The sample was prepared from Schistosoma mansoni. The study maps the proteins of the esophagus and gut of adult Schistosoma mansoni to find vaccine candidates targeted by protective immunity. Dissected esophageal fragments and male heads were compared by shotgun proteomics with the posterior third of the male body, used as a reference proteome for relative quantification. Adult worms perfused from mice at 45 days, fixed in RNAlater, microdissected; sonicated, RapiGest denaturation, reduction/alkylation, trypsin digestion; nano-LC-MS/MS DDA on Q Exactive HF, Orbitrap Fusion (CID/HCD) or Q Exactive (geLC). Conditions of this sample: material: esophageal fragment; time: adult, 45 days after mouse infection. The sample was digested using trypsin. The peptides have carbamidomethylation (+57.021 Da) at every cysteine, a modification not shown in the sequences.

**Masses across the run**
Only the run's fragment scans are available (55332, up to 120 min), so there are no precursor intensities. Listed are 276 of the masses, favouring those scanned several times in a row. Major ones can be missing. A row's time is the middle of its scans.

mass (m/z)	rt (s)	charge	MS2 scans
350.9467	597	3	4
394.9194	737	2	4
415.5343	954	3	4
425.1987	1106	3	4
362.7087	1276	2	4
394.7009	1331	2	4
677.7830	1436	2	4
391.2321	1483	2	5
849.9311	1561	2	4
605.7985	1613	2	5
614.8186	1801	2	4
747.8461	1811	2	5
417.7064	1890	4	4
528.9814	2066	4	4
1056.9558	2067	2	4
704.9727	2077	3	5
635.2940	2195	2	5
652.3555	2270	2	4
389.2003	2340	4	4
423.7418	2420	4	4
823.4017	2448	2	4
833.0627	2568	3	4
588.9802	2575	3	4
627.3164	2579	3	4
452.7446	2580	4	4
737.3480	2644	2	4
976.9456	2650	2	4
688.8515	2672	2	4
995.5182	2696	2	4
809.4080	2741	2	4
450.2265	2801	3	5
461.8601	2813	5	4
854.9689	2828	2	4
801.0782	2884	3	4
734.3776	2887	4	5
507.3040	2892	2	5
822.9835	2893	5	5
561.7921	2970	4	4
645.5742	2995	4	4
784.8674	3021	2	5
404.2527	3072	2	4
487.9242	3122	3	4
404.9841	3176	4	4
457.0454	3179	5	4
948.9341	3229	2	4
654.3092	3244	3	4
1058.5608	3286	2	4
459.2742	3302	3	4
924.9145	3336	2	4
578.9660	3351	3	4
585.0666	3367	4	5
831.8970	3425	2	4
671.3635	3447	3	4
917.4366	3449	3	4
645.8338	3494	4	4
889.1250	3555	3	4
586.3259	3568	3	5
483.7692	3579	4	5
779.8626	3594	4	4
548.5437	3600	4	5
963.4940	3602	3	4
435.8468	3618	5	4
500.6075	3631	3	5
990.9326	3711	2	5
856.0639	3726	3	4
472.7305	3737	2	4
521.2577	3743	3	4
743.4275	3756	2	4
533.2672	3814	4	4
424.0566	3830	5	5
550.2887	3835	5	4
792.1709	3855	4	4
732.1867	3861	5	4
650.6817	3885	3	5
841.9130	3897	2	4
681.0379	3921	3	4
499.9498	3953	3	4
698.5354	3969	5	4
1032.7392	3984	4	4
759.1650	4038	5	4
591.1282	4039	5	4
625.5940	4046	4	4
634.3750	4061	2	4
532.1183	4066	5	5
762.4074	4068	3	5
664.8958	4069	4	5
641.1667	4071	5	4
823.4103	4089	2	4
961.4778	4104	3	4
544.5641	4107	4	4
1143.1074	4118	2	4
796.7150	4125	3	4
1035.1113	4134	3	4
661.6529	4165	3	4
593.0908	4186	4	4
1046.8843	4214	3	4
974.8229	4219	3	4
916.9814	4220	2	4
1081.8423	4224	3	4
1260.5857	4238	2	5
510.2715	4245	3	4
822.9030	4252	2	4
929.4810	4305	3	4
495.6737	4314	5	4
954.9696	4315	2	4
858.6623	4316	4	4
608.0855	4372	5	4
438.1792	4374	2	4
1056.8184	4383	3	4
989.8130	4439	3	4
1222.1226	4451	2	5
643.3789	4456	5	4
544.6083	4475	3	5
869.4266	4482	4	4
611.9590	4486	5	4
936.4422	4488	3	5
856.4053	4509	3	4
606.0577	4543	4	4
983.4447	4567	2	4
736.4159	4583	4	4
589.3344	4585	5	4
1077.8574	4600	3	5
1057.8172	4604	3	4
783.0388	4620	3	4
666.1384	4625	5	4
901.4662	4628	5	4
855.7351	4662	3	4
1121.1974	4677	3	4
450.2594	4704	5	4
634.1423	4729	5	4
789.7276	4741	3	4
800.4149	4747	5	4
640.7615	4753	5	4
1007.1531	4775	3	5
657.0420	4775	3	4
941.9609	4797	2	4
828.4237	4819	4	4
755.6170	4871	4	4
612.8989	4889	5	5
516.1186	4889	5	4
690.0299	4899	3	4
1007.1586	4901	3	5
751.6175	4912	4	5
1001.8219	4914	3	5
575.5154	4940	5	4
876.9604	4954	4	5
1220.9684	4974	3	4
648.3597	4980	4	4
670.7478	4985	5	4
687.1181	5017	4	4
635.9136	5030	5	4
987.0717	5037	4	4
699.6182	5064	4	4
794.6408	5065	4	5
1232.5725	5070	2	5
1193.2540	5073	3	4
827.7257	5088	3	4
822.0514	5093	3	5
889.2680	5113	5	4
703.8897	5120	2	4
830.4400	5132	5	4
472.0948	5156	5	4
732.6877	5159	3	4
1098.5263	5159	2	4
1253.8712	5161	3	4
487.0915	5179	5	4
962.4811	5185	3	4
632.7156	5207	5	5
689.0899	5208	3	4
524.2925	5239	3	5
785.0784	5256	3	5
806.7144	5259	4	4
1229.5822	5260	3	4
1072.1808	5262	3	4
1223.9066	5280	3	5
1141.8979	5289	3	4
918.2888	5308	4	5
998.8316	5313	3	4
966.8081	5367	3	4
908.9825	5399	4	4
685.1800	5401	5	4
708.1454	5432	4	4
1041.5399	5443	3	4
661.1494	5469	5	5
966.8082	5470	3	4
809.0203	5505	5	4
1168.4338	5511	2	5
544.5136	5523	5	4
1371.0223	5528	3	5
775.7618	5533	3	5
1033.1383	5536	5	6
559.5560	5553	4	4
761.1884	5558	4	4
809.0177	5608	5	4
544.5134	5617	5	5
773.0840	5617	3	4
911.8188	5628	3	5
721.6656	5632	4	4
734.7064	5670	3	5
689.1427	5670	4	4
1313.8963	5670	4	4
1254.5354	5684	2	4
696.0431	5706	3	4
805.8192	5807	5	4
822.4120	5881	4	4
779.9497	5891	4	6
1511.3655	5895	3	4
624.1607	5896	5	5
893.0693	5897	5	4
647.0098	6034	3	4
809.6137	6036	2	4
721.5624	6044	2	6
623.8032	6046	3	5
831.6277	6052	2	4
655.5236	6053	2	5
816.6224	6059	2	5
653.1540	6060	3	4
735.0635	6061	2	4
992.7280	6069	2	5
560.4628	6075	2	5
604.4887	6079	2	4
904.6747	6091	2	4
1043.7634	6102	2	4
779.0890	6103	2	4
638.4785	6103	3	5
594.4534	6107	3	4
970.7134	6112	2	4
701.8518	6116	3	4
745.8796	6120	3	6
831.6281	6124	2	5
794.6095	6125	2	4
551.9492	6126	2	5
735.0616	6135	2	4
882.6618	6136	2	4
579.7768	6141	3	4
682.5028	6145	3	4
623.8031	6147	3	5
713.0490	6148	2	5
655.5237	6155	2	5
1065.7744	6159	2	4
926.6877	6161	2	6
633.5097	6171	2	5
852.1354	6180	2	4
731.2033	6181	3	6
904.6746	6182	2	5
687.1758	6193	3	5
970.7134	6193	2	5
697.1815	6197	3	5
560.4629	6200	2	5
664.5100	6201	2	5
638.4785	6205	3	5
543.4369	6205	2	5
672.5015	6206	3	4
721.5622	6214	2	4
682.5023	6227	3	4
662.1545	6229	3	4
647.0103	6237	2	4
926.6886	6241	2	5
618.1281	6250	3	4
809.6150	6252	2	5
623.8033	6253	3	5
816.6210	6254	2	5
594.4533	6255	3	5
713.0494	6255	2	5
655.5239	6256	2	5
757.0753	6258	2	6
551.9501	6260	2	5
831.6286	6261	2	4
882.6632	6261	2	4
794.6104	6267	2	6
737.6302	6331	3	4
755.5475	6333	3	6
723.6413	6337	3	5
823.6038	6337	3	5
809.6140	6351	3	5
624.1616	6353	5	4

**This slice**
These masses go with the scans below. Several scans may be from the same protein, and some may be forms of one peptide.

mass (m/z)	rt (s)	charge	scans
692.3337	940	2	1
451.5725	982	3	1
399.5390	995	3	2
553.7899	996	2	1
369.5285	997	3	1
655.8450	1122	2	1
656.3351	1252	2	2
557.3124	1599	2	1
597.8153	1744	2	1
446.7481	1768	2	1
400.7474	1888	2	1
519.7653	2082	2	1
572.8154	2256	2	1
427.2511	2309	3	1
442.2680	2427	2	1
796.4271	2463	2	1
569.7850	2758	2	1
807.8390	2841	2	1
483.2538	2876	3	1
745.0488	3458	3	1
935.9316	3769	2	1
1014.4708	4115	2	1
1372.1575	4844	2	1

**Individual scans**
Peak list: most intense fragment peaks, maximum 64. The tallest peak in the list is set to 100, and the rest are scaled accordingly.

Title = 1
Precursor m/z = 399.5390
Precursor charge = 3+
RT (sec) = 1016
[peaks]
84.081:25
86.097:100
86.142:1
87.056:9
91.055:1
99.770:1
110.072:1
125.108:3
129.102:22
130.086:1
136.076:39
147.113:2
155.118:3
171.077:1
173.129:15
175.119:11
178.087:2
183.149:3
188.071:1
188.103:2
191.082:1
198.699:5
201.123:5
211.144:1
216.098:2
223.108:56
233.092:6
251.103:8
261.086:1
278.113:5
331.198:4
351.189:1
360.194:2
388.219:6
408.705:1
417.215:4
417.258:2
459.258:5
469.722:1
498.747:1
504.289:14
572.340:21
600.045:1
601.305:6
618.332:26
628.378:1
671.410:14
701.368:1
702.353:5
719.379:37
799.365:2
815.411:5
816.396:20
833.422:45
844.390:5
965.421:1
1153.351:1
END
Fragment ions: Imm-K-NH3 = 84.081 | Imm-L/I = 86.097 | Imm-N = 87.056 | Imm-Y = 136.076 | a2 = 173.129 | y1 = 175.119 | NT-CO internal = 188.103 | b2 = 201.123 | NT internal = 216.098 | SY-CO internal = 223.108 | SY-H2O internal = 233.092 | SY internal = 251.103 | YN internal = 278.113 | y6-H2O++ = 351.189 | y6++ = 360.194 | y7-NH3++ = 408.705 | y7++ = 417.215 | y3 = 417.258 | y8++ = 498.747 | y4 = 504.289 | y5-NH3 = 601.305 | y5 = 618.332 | y6-H2O = 701.368 | y6-NH3 = 702.353 | y6 = 719.379 | y7-H2O = 815.411 | y7-NH3 = 816.396 | y7 = 833.422
Sequence: LSYNTNSNKR
Match probability: 0.99
From: Large ribosomal subunit protein eL34 (A0A3Q0KVH7)
Another precursor seems to contribute: KVLAGPSK, charge 2, m/z 400.26; its peaks: y1 = 147.113 | y3 = 331.198 | y4 = 388.219 | y5 = 459.258 | y6 = 572.340 | y7 = 671.410

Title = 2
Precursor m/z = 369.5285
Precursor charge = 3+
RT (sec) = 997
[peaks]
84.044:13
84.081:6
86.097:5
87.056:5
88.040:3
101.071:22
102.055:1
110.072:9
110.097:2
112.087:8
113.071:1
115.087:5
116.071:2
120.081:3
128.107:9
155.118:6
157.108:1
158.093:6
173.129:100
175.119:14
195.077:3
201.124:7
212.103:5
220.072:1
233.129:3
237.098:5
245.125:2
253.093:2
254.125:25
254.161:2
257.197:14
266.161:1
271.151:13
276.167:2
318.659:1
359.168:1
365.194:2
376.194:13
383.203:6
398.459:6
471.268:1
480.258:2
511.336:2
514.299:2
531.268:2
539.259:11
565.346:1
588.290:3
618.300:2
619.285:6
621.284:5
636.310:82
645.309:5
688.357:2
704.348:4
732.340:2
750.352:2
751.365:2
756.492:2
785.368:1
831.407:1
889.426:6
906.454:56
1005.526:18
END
Fragment ions: Imm-N = 87.056 | Imm-R-NH3 = 112.087 | y1-H2O = 157.108 | y1-NH3 = 158.093 | a2 = 173.129 | y1 = 175.119 | b2 = 201.124 | y2-NH3 = 245.125 | RP internal = 254.161 | NR internal = 271.151 | y6++ = 318.659 | y4-NH3 = 359.168 | y4 = 376.194 | b4 = 471.268 | NRPY internal = 531.268 | y5 = 539.259 | y6-H2O = 618.300 | y6-NH3 = 619.285 | y6 = 636.310 | y8-NH3 = 889.426 | y8 = 906.454 | y9 = 1005.526
Sequence: TVNRPYGGSR
Match probability: 0.99
From: Large ribosomal subunit protein eL34 (A0A3Q0KVH7)

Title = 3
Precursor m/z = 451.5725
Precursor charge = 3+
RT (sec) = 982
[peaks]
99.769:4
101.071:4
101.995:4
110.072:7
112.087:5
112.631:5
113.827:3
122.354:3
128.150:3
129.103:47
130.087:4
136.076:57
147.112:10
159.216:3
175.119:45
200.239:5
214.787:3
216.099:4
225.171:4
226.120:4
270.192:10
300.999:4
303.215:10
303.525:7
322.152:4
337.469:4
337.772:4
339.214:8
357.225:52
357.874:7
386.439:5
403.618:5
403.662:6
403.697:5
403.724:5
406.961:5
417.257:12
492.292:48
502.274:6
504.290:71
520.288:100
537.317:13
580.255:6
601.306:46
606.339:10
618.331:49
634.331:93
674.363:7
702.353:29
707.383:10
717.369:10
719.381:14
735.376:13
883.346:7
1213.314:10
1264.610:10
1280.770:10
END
Relative to scan 1, this peptide measures about 156.10 Da heavier. Recurring here: that scan's y1, y3, y4, y5 and y6. Shifted by that mass: scan 1's b2 to 357.225 (b3 here).
Fragment ions: Imm-R-NH3 = 112.087 | Imm-Y = 136.076 | y1 = 175.119 | NT internal = 216.099 | b2 = 270.192 | y2 = 303.215 | b3-H2O = 339.214 | b3 = 357.225 | y3 = 417.257 | a4 = 492.292 | b4-H2O = 502.274 | y4 = 504.290 | b4 = 520.288 | y5-NH3 = 601.306 | a5 = 606.339 | y5 = 618.331 | b5 = 634.331 | y6-NH3 = 702.353 | a6 = 707.383 | b6-H2O = 717.369 | y6 = 719.381 | b6 = 735.376
Sequence: RLSYNTNSNKR
Match probability: 0.99
From: Large ribosomal subunit protein eL34 (A0A3Q0KVH7)

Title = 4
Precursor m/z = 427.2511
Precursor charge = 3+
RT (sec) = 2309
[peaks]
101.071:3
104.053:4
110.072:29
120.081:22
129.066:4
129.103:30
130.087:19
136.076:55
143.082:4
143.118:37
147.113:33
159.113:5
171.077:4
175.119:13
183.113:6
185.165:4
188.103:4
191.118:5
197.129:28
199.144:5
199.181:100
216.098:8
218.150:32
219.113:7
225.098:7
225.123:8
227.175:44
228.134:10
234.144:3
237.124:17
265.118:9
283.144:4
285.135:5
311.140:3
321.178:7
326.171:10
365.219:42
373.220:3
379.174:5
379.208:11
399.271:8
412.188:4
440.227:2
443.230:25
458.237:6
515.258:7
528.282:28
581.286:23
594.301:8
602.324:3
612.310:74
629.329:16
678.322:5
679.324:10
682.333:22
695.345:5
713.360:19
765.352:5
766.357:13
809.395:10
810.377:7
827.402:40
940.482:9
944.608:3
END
Fragment ions: Imm-H = 110.072 | y1-H2O = 129.103 | y1-NH3 = 130.087 | y1 = 147.113 | NT-CO internal = 188.103 | a2 = 199.181 | NT internal = 216.098 | HS internal = 225.098 | b2 = 227.175 | LN internal = 228.134 | y2 = 234.144 | y3 = 321.178 | PGHS internal = 379.174 | y4-H2O = 440.227 | y4 = 458.237 | y5 = 515.258 | y6-H2O = 594.301 | y6 = 612.310 | y7-H2O = 695.345 | y7 = 713.360 | y8-H2O = 809.395 | y8-NH3 = 810.377 | y8 = 827.402 | y9 = 940.482
Sequence: LLLLNTPGHSSK
Match probability: 0.99
From: Putative synaptojanin (A0A3Q0KFR4)

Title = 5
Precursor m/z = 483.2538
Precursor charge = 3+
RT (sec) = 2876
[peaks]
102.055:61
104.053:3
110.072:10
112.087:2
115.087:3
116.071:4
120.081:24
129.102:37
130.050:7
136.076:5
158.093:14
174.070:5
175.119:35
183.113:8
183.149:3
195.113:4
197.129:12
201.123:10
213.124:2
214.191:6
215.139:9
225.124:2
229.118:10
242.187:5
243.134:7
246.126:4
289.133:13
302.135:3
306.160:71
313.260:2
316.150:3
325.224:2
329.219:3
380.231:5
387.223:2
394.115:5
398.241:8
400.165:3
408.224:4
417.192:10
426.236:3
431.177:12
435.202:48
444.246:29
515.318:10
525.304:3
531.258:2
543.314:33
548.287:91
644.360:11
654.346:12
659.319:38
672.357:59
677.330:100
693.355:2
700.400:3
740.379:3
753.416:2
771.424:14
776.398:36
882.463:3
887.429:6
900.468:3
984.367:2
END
Fragment ions: Imm-E = 102.055 | Imm-M = 104.053 | Imm-R-NH3 = 112.087 | y1-NH3 = 158.093 | y1 = 175.119 | LS-H2O internal = 183.113 | LS internal = 201.123 | a2 = 214.191 | EL-CO internal = 215.139 | EL-H2O internal = 225.124 | VE internal = 229.118 | b2 = 242.187 | EL internal = 243.134 | y2-NH3 = 289.133 | SDV internal = 302.135 | y2 = 306.160 | LSD internal = 316.150 | b3 = 329.219 | y3-H2O = 417.192 | b4-H2O = 426.236 | SDVE internal = 431.177 | y3 = 435.202 | b4 = 444.246 | a5 = 515.318 | b5-H2O = 525.304 | y4-NH3 = 531.258 | b5 = 543.314 | y4 = 548.287 | a6 = 644.360 | b6-H2O = 654.346 | y5-H2O = 659.319 | b6 = 672.357 | y5 = 677.330 | b7-H2O = 753.416 | b7 = 771.424 | y6 = 776.398 | b8-H2O = 882.463 | y7-H2O = 887.429 | b8 = 900.468
Sequence: KLSDVEVELEMR
Match probability: 0.99
From: Thimet oligopeptidase (M03 family) (G4LW91)

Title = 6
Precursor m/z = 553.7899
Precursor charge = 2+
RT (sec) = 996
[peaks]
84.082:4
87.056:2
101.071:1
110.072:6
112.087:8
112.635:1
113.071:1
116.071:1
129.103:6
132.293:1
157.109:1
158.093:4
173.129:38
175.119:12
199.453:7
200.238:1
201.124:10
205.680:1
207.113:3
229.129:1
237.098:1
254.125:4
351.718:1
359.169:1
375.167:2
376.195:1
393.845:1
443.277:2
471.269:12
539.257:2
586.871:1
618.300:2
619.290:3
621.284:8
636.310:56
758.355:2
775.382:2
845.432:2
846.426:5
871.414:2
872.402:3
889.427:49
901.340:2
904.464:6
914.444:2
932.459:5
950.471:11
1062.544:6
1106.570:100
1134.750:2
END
The same neutral mass as scan 2, at another charge and at about the same time. Recurring here: that scan's b2, b4, y1, y4, y5 and y6.
Fragment ions: Imm-N = 87.056 | Imm-R-NH3 = 112.087 | y1-H2O = 157.109 | y1-NH3 = 158.093 | a2 = 173.129 | y1 = 175.119 | b2 = 201.124 | y4-NH3 = 359.169 | PYGG internal = 375.167 | y4 = 376.195 | a4 = 443.277 | b4 = 471.269 | y5 = 539.257 | y6-H2O = 618.300 | y6-NH3 = 619.290 | y6 = 636.310 | y7-NH3 = 775.382 | b8 = 845.432 | y8-NH3 = 889.427 | a9 = 904.464 | b9-H2O = 914.444 | b9 = 932.459 | precursor = 1106.570
Sequence: TVNRPYGGSR
Match probability: 0.99
From: Large ribosomal subunit protein eL34 (A0A3Q0KVH7)

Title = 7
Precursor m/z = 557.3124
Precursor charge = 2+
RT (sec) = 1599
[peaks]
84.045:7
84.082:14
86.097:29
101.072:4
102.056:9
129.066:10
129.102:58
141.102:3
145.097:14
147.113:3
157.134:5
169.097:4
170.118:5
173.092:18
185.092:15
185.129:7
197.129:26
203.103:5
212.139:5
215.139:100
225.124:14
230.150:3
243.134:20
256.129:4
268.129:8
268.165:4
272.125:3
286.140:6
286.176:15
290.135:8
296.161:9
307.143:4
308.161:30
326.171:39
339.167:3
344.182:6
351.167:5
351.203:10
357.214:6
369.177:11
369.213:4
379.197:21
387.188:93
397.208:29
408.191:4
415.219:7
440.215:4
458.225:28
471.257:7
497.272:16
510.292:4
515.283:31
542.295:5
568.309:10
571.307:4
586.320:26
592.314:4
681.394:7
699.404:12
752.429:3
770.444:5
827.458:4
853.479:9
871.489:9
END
Fragment ions: none
Sequence: unidentified

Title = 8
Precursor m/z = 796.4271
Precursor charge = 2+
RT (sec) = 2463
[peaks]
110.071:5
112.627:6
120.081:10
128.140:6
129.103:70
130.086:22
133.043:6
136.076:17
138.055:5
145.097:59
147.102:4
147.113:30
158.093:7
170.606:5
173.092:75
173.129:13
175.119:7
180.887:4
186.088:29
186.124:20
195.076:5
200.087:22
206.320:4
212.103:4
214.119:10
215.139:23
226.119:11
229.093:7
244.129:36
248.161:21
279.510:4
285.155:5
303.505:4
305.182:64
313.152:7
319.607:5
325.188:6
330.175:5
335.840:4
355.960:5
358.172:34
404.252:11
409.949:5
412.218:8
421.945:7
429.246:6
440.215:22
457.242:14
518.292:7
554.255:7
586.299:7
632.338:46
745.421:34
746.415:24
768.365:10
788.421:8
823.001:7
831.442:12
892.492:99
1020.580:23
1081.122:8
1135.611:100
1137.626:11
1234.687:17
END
Fragment ions: Imm-F = 120.081 | y1-H2O = 129.103 | y1-NH3 = 130.086 | a2 = 145.097 | y1 = 147.113 | AN-CO internal = 158.093 | b2 = 173.092 | AN internal = 186.088 | NV-CO internal = 186.124 | NV internal = 214.119 | b3-H2O = 226.119 | NN internal = 229.093 | b3 = 244.129 | y2 = 248.161 | ANV internal = 285.155 | y3 = 305.182 | a4 = 330.175 | b4 = 358.172 | y4 = 404.252 | a5 = 429.246 | b5-NH3 = 440.215 | b5 = 457.242 | y5 = 518.292 | b6-H2O = 554.255 | b11-NH3++ = 586.299 | y6 = 632.338 | y7 = 745.421 | y8 = 892.492 | y9 = 1020.580 | y10 = 1135.611 | y11 = 1234.687
Sequence: TAANVDKFLNNVGTK
Match probability: 0.99
From: Thimet oligopeptidase (M03 family) (G4LW91)

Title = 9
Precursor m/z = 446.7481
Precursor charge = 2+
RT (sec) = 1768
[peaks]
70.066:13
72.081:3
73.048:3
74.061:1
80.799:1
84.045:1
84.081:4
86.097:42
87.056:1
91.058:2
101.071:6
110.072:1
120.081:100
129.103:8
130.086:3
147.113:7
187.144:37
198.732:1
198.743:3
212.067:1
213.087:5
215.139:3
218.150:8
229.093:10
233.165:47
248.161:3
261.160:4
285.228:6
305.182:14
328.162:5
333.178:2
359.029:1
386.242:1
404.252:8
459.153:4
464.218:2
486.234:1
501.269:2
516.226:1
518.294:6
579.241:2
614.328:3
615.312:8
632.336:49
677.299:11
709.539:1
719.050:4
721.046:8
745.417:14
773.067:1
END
Compared with scan 8, the neutral mass is about 699.36 Da lighter. The peaks in common include that scan's y1, y2, y3, y4, y5, y6 and y7.
Fragment ions: Imm-V = 72.081 | Imm-T = 74.061 | Imm-K-NH3 = 84.081 | Imm-L/I = 86.097 | Imm-N = 87.056 | Imm-F = 120.081 | y1-H2O = 129.103 | y1-NH3 = 130.086 | y1 = 147.113 | NN internal = 229.093 | a2 = 233.165 | y2 = 248.161 | b2 = 261.160 | y3 = 305.182 | NNV internal = 328.162 | y4-H2O = 386.242 | y4 = 404.252 | y5-NH3 = 501.269 | y5 = 518.294 | y6-H2O = 614.328 | y6-NH3 = 615.312 | y6 = 632.336 | y7 = 745.417
Sequence: FLNNVGTK
Match probability: 0.99
From: Thimet oligopeptidase (M03 family) (G4LW91)

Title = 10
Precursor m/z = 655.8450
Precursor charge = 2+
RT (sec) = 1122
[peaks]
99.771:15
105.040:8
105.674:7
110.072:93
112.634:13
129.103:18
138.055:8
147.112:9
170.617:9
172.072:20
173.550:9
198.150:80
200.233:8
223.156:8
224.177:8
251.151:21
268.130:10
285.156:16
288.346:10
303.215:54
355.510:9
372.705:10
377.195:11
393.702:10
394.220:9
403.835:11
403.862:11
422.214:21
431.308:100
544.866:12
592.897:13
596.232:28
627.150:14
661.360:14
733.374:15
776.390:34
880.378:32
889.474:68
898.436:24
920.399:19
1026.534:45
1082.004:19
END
Fragment ions: Imm-H = 110.072 | y1-H2O = 129.103 | y1 = 147.112 | b2 = 172.072 | LH-CO internal = 223.156 | LH internal = 251.151 | b3-NH3 = 268.130 | b3 = 285.156 | y2 = 303.215 | a4 = 394.220 | b4 = 422.214 | y3 = 431.308 | y5 = 661.360 | y6 = 776.390 | b8 = 880.378 | y7 = 889.474 | y8 = 1026.534
Sequence: NGLHLDDDKRK
Match probability: 0.99
From: Thimet oligopeptidase (M03 family) (G4LW91)

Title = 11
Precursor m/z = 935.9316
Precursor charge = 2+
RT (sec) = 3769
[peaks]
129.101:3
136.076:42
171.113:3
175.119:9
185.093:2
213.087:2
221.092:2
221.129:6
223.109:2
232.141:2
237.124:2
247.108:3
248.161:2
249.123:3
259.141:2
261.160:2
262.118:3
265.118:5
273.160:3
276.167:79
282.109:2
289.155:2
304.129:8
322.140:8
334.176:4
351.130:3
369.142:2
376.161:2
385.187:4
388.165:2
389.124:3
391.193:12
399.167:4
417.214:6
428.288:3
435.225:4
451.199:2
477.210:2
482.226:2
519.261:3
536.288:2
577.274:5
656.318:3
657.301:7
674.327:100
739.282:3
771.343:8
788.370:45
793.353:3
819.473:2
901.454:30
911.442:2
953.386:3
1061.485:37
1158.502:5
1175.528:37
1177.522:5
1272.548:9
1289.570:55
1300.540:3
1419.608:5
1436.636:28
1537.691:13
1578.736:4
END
Fragment ions: Imm-Y = 136.076 | b2 = 171.113 | y1 = 175.119 | GY internal = 221.092 | TF-CO internal = 221.129 | YT-CO internal = 237.124 | YT-H2O internal = 247.108 | TF internal = 249.123 | y2-NH3 = 259.141 | FN internal = 262.118 | YT internal = 265.118 | y2 = 276.167 | GYT-H2O internal = 304.129 | GYT internal = 322.140 | b3 = 334.176 | FNN internal = 376.161 | NCL internal = 388.165 | NNC internal = 389.124 | y3 = 391.193 | PWD internal = 399.167 | b4-H2O = 417.214 | b4 = 435.225 | TFNN internal = 477.210 | y4 = 577.274 | y5-H2O = 656.318 | y5-NH3 = 657.301 | y5 = 674.327 | y6-NH3 = 771.343 | y6 = 788.370 | b7-NH3 = 793.353 | y7 = 901.454 | b8-NH3 = 953.386 | y8 = 1061.485 | y9-NH3 = 1158.502 | y9 = 1175.528 | y10-NH3 = 1272.548 | y10 = 1289.570 | y11-NH3 = 1419.608 | y11 = 1436.636 | y12 = 1537.691
Sequence: LGYTFNNCLNPWDTR
Match probability: 0.99
From: Thimet oligopeptidase (M03 family) (G4LW91)

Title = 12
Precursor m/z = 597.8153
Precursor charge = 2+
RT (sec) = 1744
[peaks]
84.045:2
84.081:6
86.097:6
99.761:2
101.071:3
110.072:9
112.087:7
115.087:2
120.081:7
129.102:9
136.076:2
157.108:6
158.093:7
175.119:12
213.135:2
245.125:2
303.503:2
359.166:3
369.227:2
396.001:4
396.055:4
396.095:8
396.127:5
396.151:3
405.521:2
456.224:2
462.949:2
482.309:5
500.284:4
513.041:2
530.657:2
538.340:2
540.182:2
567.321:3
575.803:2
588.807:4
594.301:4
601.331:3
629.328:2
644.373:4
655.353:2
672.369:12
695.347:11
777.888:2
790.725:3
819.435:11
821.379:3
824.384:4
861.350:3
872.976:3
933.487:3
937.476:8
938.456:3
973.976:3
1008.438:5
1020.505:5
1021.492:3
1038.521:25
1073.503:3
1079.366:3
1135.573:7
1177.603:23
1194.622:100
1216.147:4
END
Fragment ions: Imm-E-H2O = 84.045 | Imm-L/I = 86.097 | Imm-R-NH3 = 112.087 | Imm-F = 120.081 | y1-H2O = 157.108 | y1-NH3 = 158.093 | y1 = 175.119 | y2-NH3 = 245.125 | y3-NH3 = 359.166 | b4 = 500.284 | precursor-H2O++ = 588.807 | y5 = 594.301 | b5 = 601.331 | a6 = 644.373 | b6 = 672.369 | y6 = 695.347 | b7 = 819.435 | y7 = 824.384 | b8 = 933.487 | y8 = 937.476 | b9 = 1020.505 | y9-NH3 = 1021.492 | y9 = 1038.521 | precursor = 1194.622
Sequence: RTLETAFNSR
Match probability: 0.99
From: Thimet oligopeptidase (M03 family) (G4LW91)

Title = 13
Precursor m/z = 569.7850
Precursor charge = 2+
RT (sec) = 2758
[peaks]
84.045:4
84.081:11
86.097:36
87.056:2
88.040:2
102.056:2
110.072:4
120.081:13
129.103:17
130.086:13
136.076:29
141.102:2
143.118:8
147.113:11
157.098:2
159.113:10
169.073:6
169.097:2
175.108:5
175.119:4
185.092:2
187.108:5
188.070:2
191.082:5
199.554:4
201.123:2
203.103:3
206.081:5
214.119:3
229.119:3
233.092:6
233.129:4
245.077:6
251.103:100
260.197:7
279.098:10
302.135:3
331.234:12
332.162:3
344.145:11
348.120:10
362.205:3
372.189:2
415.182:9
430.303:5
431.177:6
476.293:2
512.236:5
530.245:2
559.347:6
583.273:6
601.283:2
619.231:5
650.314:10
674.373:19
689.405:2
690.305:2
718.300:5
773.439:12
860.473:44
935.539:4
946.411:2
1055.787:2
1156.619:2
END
Fragment ions: Imm-E-H2O = 84.045 | Imm-K-NH3 = 84.081 | Imm-L/I = 86.097 | a1 = 88.040 | Imm-E = 102.056 | y1-H2O = 129.103 | y1-NH3 = 130.086 | Imm-Y = 136.076 | y1 = 147.113 | SV-CO internal = 159.113 | SV-H2O internal = 169.097 | SV internal = 187.108 | EV-CO internal = 201.123 | EV internal = 229.119 | DE internal = 245.077 | a2 = 251.103 | y2 = 260.197 | b2 = 279.098 | SVD internal = 302.135 | y3 = 331.234 | VDE internal = 344.145 | b3-H2O = 348.120 | DEVA internal = 415.182 | y4 = 430.303 | SVDE internal = 431.177 | y5 = 559.347 | y6 = 674.373 | y7 = 773.439 | y8 = 860.473
Sequence: DYSVDEVALK
Match probability: 0.99
From: Thimet oligopeptidase (M03 family) (G4LW91)
Another precursor seems to contribute: M[Oxidation]HYNGVLDLPYENK, charge 3, m/z 570.27; its peaks: b5 = 619.231 | y5 = 650.314 | b6 = 718.300 | b8 = 946.411

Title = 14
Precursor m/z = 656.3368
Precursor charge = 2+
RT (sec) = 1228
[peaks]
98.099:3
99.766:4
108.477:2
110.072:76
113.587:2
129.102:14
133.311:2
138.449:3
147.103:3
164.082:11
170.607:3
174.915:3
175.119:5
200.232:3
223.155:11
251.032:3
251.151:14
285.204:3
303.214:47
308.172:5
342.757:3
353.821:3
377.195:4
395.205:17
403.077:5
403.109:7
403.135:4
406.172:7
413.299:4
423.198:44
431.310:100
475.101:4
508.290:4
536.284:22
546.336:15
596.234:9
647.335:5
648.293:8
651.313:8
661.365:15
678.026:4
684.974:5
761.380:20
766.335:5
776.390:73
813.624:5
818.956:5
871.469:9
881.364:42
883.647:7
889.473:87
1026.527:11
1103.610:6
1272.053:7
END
Against scan 10, the neutral mass is about 0.98 Da heavier. The peaks in common include that scan's y2, y3, y5, y6, y7 and y8. Shifted by that mass: that scan's b4 to 423.198, b8 to 881.364.
Fragment ions: Imm-H = 110.072 | y1-H2O = 129.102 | LH-CO internal = 223.155 | LH internal = 251.151 | y2-H2O = 285.204 | y2 = 303.214 | GLH internal = 308.172 | a4 = 395.205 | b4-NH3 = 406.172 | y3-H2O = 413.299 | b4 = 423.198 | y3 = 431.310 | a5 = 508.290 | b5 = 536.284 | y4 = 546.336 | precursor-H2O++ = 647.335 | b6 = 651.313 | y5 = 661.365 | b7 = 766.335 | y6 = 776.390 | y7-H2O = 871.469 | b8 = 881.364 | y7 = 889.473 | y8 = 1026.527
Sequence: N[Deamidated]GLHLDDDKRK
Match probability: 0.95
From: Thimet oligopeptidase (M03 family) (G4LW91)

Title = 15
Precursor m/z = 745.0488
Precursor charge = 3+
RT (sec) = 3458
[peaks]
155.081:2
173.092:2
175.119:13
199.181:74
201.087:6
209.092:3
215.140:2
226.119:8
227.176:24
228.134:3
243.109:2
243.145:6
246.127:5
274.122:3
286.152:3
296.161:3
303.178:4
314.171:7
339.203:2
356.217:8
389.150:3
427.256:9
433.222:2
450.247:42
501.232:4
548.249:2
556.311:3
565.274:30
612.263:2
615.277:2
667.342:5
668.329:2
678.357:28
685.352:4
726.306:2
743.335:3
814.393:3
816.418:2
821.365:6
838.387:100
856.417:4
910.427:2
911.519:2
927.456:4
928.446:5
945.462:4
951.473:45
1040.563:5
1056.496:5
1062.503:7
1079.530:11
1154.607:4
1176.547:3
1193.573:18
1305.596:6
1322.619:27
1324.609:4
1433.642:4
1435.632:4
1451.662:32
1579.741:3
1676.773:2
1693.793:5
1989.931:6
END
Fragment ions: EA-CO internal = 173.092 | y1 = 175.119 | a2 = 199.181 | EA internal = 201.087 | b2 = 227.176 | LN internal = 228.134 | NQ internal = 243.109 | NK internal = 243.145 | LC-CO internal = 246.127 | LC internal = 274.122 | y2-NH3 = 286.152 | IEA-H2O internal = 296.161 | y2 = 303.178 | IEA internal = 314.171 | b3 = 356.217 | CID internal = 389.150 | b4 = 427.256 | y3-NH3 = 433.222 | y3 = 450.247 | NKEE internal = 501.232 | y4-NH3 = 548.249 | y4 = 565.274 | y5 = 678.357 | y6-NH3 = 821.365 | y6 = 838.387 | b8 = 911.519 | y7 = 951.473 | b9 = 1040.563 | y8-NH3 = 1062.503 | y8 = 1079.530 | b10 = 1154.607 | y9-NH3 = 1176.547 | y9 = 1193.573 | y10-NH3 = 1305.596 | y10 = 1322.619 | y11-H2O = 1433.642 | y11 = 1451.662 | y12 = 1579.741 | y13-NH3 = 1676.773 | y13 = 1693.793 | y16-NH3 = 1989.931
Sequence: LIEALNKEENQLCIDFQR
Match probability: 0.99
From: Thimet oligopeptidase (M03 family) (G4LW91)

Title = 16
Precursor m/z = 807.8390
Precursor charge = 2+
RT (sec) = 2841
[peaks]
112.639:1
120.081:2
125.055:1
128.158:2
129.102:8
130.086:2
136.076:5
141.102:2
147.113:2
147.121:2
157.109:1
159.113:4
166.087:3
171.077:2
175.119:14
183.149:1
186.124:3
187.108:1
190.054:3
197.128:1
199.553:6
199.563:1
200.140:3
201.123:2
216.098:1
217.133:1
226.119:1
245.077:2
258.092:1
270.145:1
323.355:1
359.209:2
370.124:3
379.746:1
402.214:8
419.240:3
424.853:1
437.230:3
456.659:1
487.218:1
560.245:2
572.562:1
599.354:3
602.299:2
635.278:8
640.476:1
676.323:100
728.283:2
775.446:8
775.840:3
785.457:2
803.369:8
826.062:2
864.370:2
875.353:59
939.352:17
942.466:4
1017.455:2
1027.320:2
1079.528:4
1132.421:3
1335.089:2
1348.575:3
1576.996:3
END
Fragment ions: Imm-F = 120.081 | y1-H2O = 157.109 | y1 = 175.119 | b1 = 190.054 | DE internal = 245.077 | PC internal = 258.092 | b3-CH4SO = 370.124 | y3-NH3 = 402.214 | y3 = 419.240 | y5 = 676.323 | precursor-CH4SO++ = 775.840 | b7-CH4SO = 875.353 | b7 = 939.352 | y8-NH3 = 1017.455
Sequence: [Acetyl]-M[Oxidation]DEFSRDPCPFR
Match probability: 0.50
Other candidates: something unlisted, 0.50
From: Mitochondrial import inner membrane translocase subunit TIM17 (A0A5K4F155), if the peptide is right

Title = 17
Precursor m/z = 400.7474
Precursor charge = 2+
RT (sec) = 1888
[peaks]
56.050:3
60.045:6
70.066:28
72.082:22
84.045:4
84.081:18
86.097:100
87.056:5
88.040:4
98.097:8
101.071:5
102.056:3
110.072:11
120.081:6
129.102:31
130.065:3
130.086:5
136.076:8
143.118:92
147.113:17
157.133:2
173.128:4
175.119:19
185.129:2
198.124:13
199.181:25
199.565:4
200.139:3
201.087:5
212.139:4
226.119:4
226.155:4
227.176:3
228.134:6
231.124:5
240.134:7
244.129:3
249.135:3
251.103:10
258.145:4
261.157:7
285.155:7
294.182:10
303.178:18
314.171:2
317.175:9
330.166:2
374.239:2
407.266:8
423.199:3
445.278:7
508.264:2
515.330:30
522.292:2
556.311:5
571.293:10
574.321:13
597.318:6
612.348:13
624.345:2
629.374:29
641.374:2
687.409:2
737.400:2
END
Fragment ions: Imm-E-H2O = 84.045 | Imm-K-NH3 = 84.081 | Imm-L/I = 86.097 | Imm-N = 87.056 | Imm-E = 102.056 | y1-H2O = 129.102 | y1-NH3 = 130.086 | y1 = 147.113 | a2 = 199.181 | b2 = 227.176 | y2-NH3 = 244.129 | y2 = 261.157 | IEA internal = 314.171 | y3 = 374.239 | y4 = 445.278 | y5-H2O = 556.311 | y5 = 574.321 | y6 = 687.409
Sequence: LIEALNK
Match probability: 0.98
From: Thimet oligopeptidase (M03 family) (G4LW91)

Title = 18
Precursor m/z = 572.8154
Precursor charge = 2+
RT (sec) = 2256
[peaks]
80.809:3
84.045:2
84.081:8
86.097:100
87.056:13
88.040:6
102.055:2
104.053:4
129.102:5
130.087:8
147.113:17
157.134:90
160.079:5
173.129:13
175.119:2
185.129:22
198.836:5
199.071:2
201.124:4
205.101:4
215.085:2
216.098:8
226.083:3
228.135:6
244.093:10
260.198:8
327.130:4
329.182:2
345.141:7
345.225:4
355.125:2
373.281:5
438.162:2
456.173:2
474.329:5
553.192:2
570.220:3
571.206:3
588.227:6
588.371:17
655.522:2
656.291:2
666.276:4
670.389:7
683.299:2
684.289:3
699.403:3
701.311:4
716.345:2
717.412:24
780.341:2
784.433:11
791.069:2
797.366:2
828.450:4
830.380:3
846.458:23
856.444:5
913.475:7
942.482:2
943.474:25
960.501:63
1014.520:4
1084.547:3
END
Fragment ions: Imm-E-H2O = 84.045 | Imm-K-NH3 = 84.081 | Imm-L/I = 86.097 | Imm-N = 87.056 | Imm-E = 102.055 | y1-H2O = 129.102 | y1-NH3 = 130.087 | y1 = 147.113 | a2 = 157.134 | b2 = 185.129 | NT internal = 216.098 | NE-H2O internal = 226.083 | LN internal = 228.135 | NE internal = 244.093 | y2 = 260.198 | ENT-H2O internal = 327.130 | NTL internal = 329.182 | ENT internal = 345.141 | y3 = 373.281 | y4 = 474.329 | y5 = 588.371 | y6-H2O = 699.403 | y6 = 717.412 | y7-H2O = 828.450 | y7 = 846.458 | y8-H2O = 942.482 | y8-NH3 = 943.474 | y8 = 960.501
Sequence: ALNEENTLLK
Match probability: 0.99
From: Thimet oligopeptidase (M03 family) (G4LW91)
Another precursor seems to contribute: MTENVPELGR, charge 2, m/z 573.29; its peaks: y1 = 175.119 | y3 = 345.225 | y6 = 670.389 | y7 = 784.433 | y8 = 913.475 | y9 = 1014.520

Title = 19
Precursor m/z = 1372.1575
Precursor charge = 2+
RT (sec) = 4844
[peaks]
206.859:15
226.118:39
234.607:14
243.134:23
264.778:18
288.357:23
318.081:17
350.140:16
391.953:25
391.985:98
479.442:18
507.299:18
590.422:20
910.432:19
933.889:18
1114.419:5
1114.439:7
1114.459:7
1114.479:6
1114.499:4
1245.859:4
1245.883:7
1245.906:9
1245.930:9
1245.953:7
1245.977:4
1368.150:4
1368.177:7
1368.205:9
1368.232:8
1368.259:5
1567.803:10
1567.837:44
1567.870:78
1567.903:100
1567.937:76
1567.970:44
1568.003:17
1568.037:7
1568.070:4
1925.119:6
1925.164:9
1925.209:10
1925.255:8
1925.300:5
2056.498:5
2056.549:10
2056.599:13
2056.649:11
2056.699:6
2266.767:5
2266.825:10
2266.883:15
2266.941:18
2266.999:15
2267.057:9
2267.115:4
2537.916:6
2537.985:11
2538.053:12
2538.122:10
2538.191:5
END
Fragment ions: none
Sequence: no confident match

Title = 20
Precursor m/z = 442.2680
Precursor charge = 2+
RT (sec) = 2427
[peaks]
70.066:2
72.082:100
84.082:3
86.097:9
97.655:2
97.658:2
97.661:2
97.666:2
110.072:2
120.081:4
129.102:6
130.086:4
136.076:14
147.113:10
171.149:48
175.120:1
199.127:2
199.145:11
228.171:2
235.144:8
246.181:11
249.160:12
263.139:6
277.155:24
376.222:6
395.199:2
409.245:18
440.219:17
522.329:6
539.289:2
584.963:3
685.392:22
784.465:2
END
Fragment ions: Imm-V = 72.082 | Imm-K-NH3 = 84.082 | Imm-L/I = 86.097 | y1-H2O = 129.102 | y1-NH3 = 130.086 | Imm-Y = 136.076 | y1 = 147.113 | a2 = 171.149 | b2 = 199.145 | y2-H2O = 228.171 | VY-CO internal = 235.144 | y2 = 246.181 | YI-CO internal = 249.160 | VY internal = 263.139 | YI internal = 277.155 | VYI internal = 376.222 | y3 = 409.245 | YIY internal = 440.219 | y4 = 522.329 | VYIY internal = 539.289 | y5 = 685.392 | y6 = 784.465
Sequence: VVYIYVK
Match probability: 0.99
From: Large ribosomal subunit protein eL34 (A0A3Q0KVH7)

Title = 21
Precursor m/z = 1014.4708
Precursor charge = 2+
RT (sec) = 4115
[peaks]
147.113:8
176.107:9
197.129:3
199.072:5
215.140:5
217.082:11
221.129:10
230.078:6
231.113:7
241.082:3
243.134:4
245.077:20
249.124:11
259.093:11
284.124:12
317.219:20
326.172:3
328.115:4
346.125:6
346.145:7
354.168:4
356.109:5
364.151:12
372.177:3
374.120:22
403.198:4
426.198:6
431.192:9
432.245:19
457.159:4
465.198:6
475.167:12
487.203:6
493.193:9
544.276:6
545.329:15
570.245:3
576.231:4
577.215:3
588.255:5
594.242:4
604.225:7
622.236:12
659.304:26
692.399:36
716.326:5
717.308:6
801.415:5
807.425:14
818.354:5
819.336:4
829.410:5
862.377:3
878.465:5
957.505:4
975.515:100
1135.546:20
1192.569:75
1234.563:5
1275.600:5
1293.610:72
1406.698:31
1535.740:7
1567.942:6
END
Fragment ions: y1 = 147.113 | LT-H2O internal = 197.129 | TD-H2O internal = 199.072 | LT internal = 215.140 | TD internal = 217.082 | a2 = 221.129 | b2-H2O = 231.113 | EE-H2O internal = 241.082 | EL internal = 243.134 | DE internal = 245.077 | b2 = 249.124 | EE internal = 259.093 | PAD internal = 284.124 | y3 = 317.219 | TDE-H2O internal = 328.115 | TDE internal = 346.125 | EEL-H2O internal = 354.168 | DEE-H2O internal = 356.109 | b3 = 364.151 | EEL internal = 372.177 | DEE internal = 374.120 | PADF internal = 431.192 | y4 = 432.245 | a4 = 465.198 | TDEE internal = 475.167 | DEEL internal = 487.203 | b4 = 493.193 | PADFI internal = 544.276 | y5 = 545.329 | a5 = 594.242 | b5-H2O = 604.225 | b5 = 622.236 | PADFID internal = 659.304 | y6 = 692.399 | b6-H2O = 717.308 | y7 = 807.425 | b7-H2O = 818.354 | y8 = 878.465 | y9-H2O = 957.505 | y9 = 975.515 | y10 = 1135.546 | y11 = 1192.569 | y12-H2O = 1275.600 | y12 = 1293.610 | y13 = 1406.698 | y14 = 1535.740
Sequence: FTDEELTGCPADFIDGLK
Match probability: 0.99
From: Thimet oligopeptidase (M03 family) (G4LW91)

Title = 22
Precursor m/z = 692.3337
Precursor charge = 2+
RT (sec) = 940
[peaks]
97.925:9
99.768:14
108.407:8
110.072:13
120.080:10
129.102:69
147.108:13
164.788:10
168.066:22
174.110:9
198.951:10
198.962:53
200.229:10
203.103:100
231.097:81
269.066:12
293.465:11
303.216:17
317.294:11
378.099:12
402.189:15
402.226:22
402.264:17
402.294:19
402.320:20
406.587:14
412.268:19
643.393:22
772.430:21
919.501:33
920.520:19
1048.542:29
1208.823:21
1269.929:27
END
Fragment ions: none
Sequence: no reliable match

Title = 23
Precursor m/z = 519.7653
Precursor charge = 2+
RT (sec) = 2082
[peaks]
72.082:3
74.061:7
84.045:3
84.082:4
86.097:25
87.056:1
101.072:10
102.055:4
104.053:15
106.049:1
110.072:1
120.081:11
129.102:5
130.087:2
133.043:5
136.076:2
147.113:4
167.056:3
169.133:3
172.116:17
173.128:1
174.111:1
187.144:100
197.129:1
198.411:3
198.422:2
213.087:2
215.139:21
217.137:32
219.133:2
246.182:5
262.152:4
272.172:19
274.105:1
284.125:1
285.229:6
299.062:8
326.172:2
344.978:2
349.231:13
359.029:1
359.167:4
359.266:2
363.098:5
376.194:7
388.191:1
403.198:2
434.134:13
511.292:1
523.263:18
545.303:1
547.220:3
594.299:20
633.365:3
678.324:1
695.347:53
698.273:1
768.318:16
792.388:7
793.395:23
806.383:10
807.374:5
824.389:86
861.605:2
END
Compared with scan 12, the neutral mass is about 156.10 Da lighter. The peaks in common include scan 12's y5, y6 and y7.
Fragment ions: a1 = 74.061 | Imm-E-H2O = 84.045 | Imm-L/I = 86.097 | Imm-N = 87.056 | Imm-E = 102.055 | Imm-F = 120.081 | a2 = 187.144 | b2-H2O = 197.129 | b2 = 215.139 | y2 = 262.152 | b3-H2O = 326.172 | y3-NH3 = 359.167 | y3 = 376.194 | y4 = 523.263 | y5 = 594.299 | y6-NH3 = 678.324 | y6 = 695.347 | y7-H2O = 806.383 | y7 = 824.389
Sequence: TLETAFNSR
Match probability: 0.99
From: Thimet oligopeptidase (M03 family) (G4LW91)

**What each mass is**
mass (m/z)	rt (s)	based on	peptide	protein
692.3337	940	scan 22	unassigned	-
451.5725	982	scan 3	RLSYNTNSNKR	Large ribosomal subunit protein eL34 (A0A3Q0KVH7)
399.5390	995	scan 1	LSYNTNSNKR	Large ribosomal subunit protein eL34 (A0A3Q0KVH7)
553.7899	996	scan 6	TVNRPYGGSR	Large ribosomal subunit protein eL34 (A0A3Q0KVH7)
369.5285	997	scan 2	TVNRPYGGSR	Large ribosomal subunit protein eL34 (A0A3Q0KVH7)
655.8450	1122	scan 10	NGLHLDDDKRK	Thimet oligopeptidase (M03 family) (G4LW91)
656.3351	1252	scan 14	N[Deamidated]GLHLDDDKRK	Thimet oligopeptidase (M03 family) (G4LW91)
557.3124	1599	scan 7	unassigned	-
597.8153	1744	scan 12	RTLETAFNSR	Thimet oligopeptidase (M03 family) (G4LW91)
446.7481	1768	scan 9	FLNNVGTK	Thimet oligopeptidase (M03 family) (G4LW91)
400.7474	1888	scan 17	LIEALNK	Thimet oligopeptidase (M03 family) (G4LW91)
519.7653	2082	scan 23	TLETAFNSR	Thimet oligopeptidase (M03 family) (G4LW91)
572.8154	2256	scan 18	ALNEENTLLK	Thimet oligopeptidase (M03 family) (G4LW91)
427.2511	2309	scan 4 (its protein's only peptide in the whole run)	LLLLNTPGHSSK	Putative synaptojanin (A0A3Q0KFR4) (rests on one peptide)
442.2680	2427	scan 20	VVYIYVK	Large ribosomal subunit protein eL34 (A0A3Q0KVH7)
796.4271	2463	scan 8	TAANVDKFLNNVGTK	Thimet oligopeptidase (M03 family) (G4LW91)
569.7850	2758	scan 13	DYSVDEVALK	Thimet oligopeptidase (M03 family) (G4LW91)
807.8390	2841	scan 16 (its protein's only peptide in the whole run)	[Acetyl]-M[Oxidation]DEFSRDPCPFR (uncertain)	Mitochondrial import inner membrane translocase subunit TIM17 (A0A5K4F155), if the peptide is right (rests on one peptide)
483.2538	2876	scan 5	KLSDVEVELEMR	Thimet oligopeptidase (M03 family) (G4LW91)
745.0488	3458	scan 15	LIEALNKEENQLCIDFQR	Thimet oligopeptidase (M03 family) (G4LW91)
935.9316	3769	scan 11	LGYTFNNCLNPWDTR	Thimet oligopeptidase (M03 family) (G4LW91)
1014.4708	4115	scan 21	FTDEELTGCPADFIDGLK	Thimet oligopeptidase (M03 family) (G4LW91)
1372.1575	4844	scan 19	unassigned	-

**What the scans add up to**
- Scans 1, 2, 3, 6 and 20: 4 peptides of Large ribosomal subunit protein eL34 (A0A3Q0KVH7). These scans cover residues 9-19, 29-35 and 70-79 of its 139 residues.
- Scans 5, 8, 9, 10, 11, 12, 13, 14, 15, 17, 18, 21 and 23: 12 peptides of Thimet oligopeptidase (M03 family) (G4LW91). These scans cover residues 86-97, 133-189, 219-228, 268-282, 305-319 and 329-338 of its 682 residues.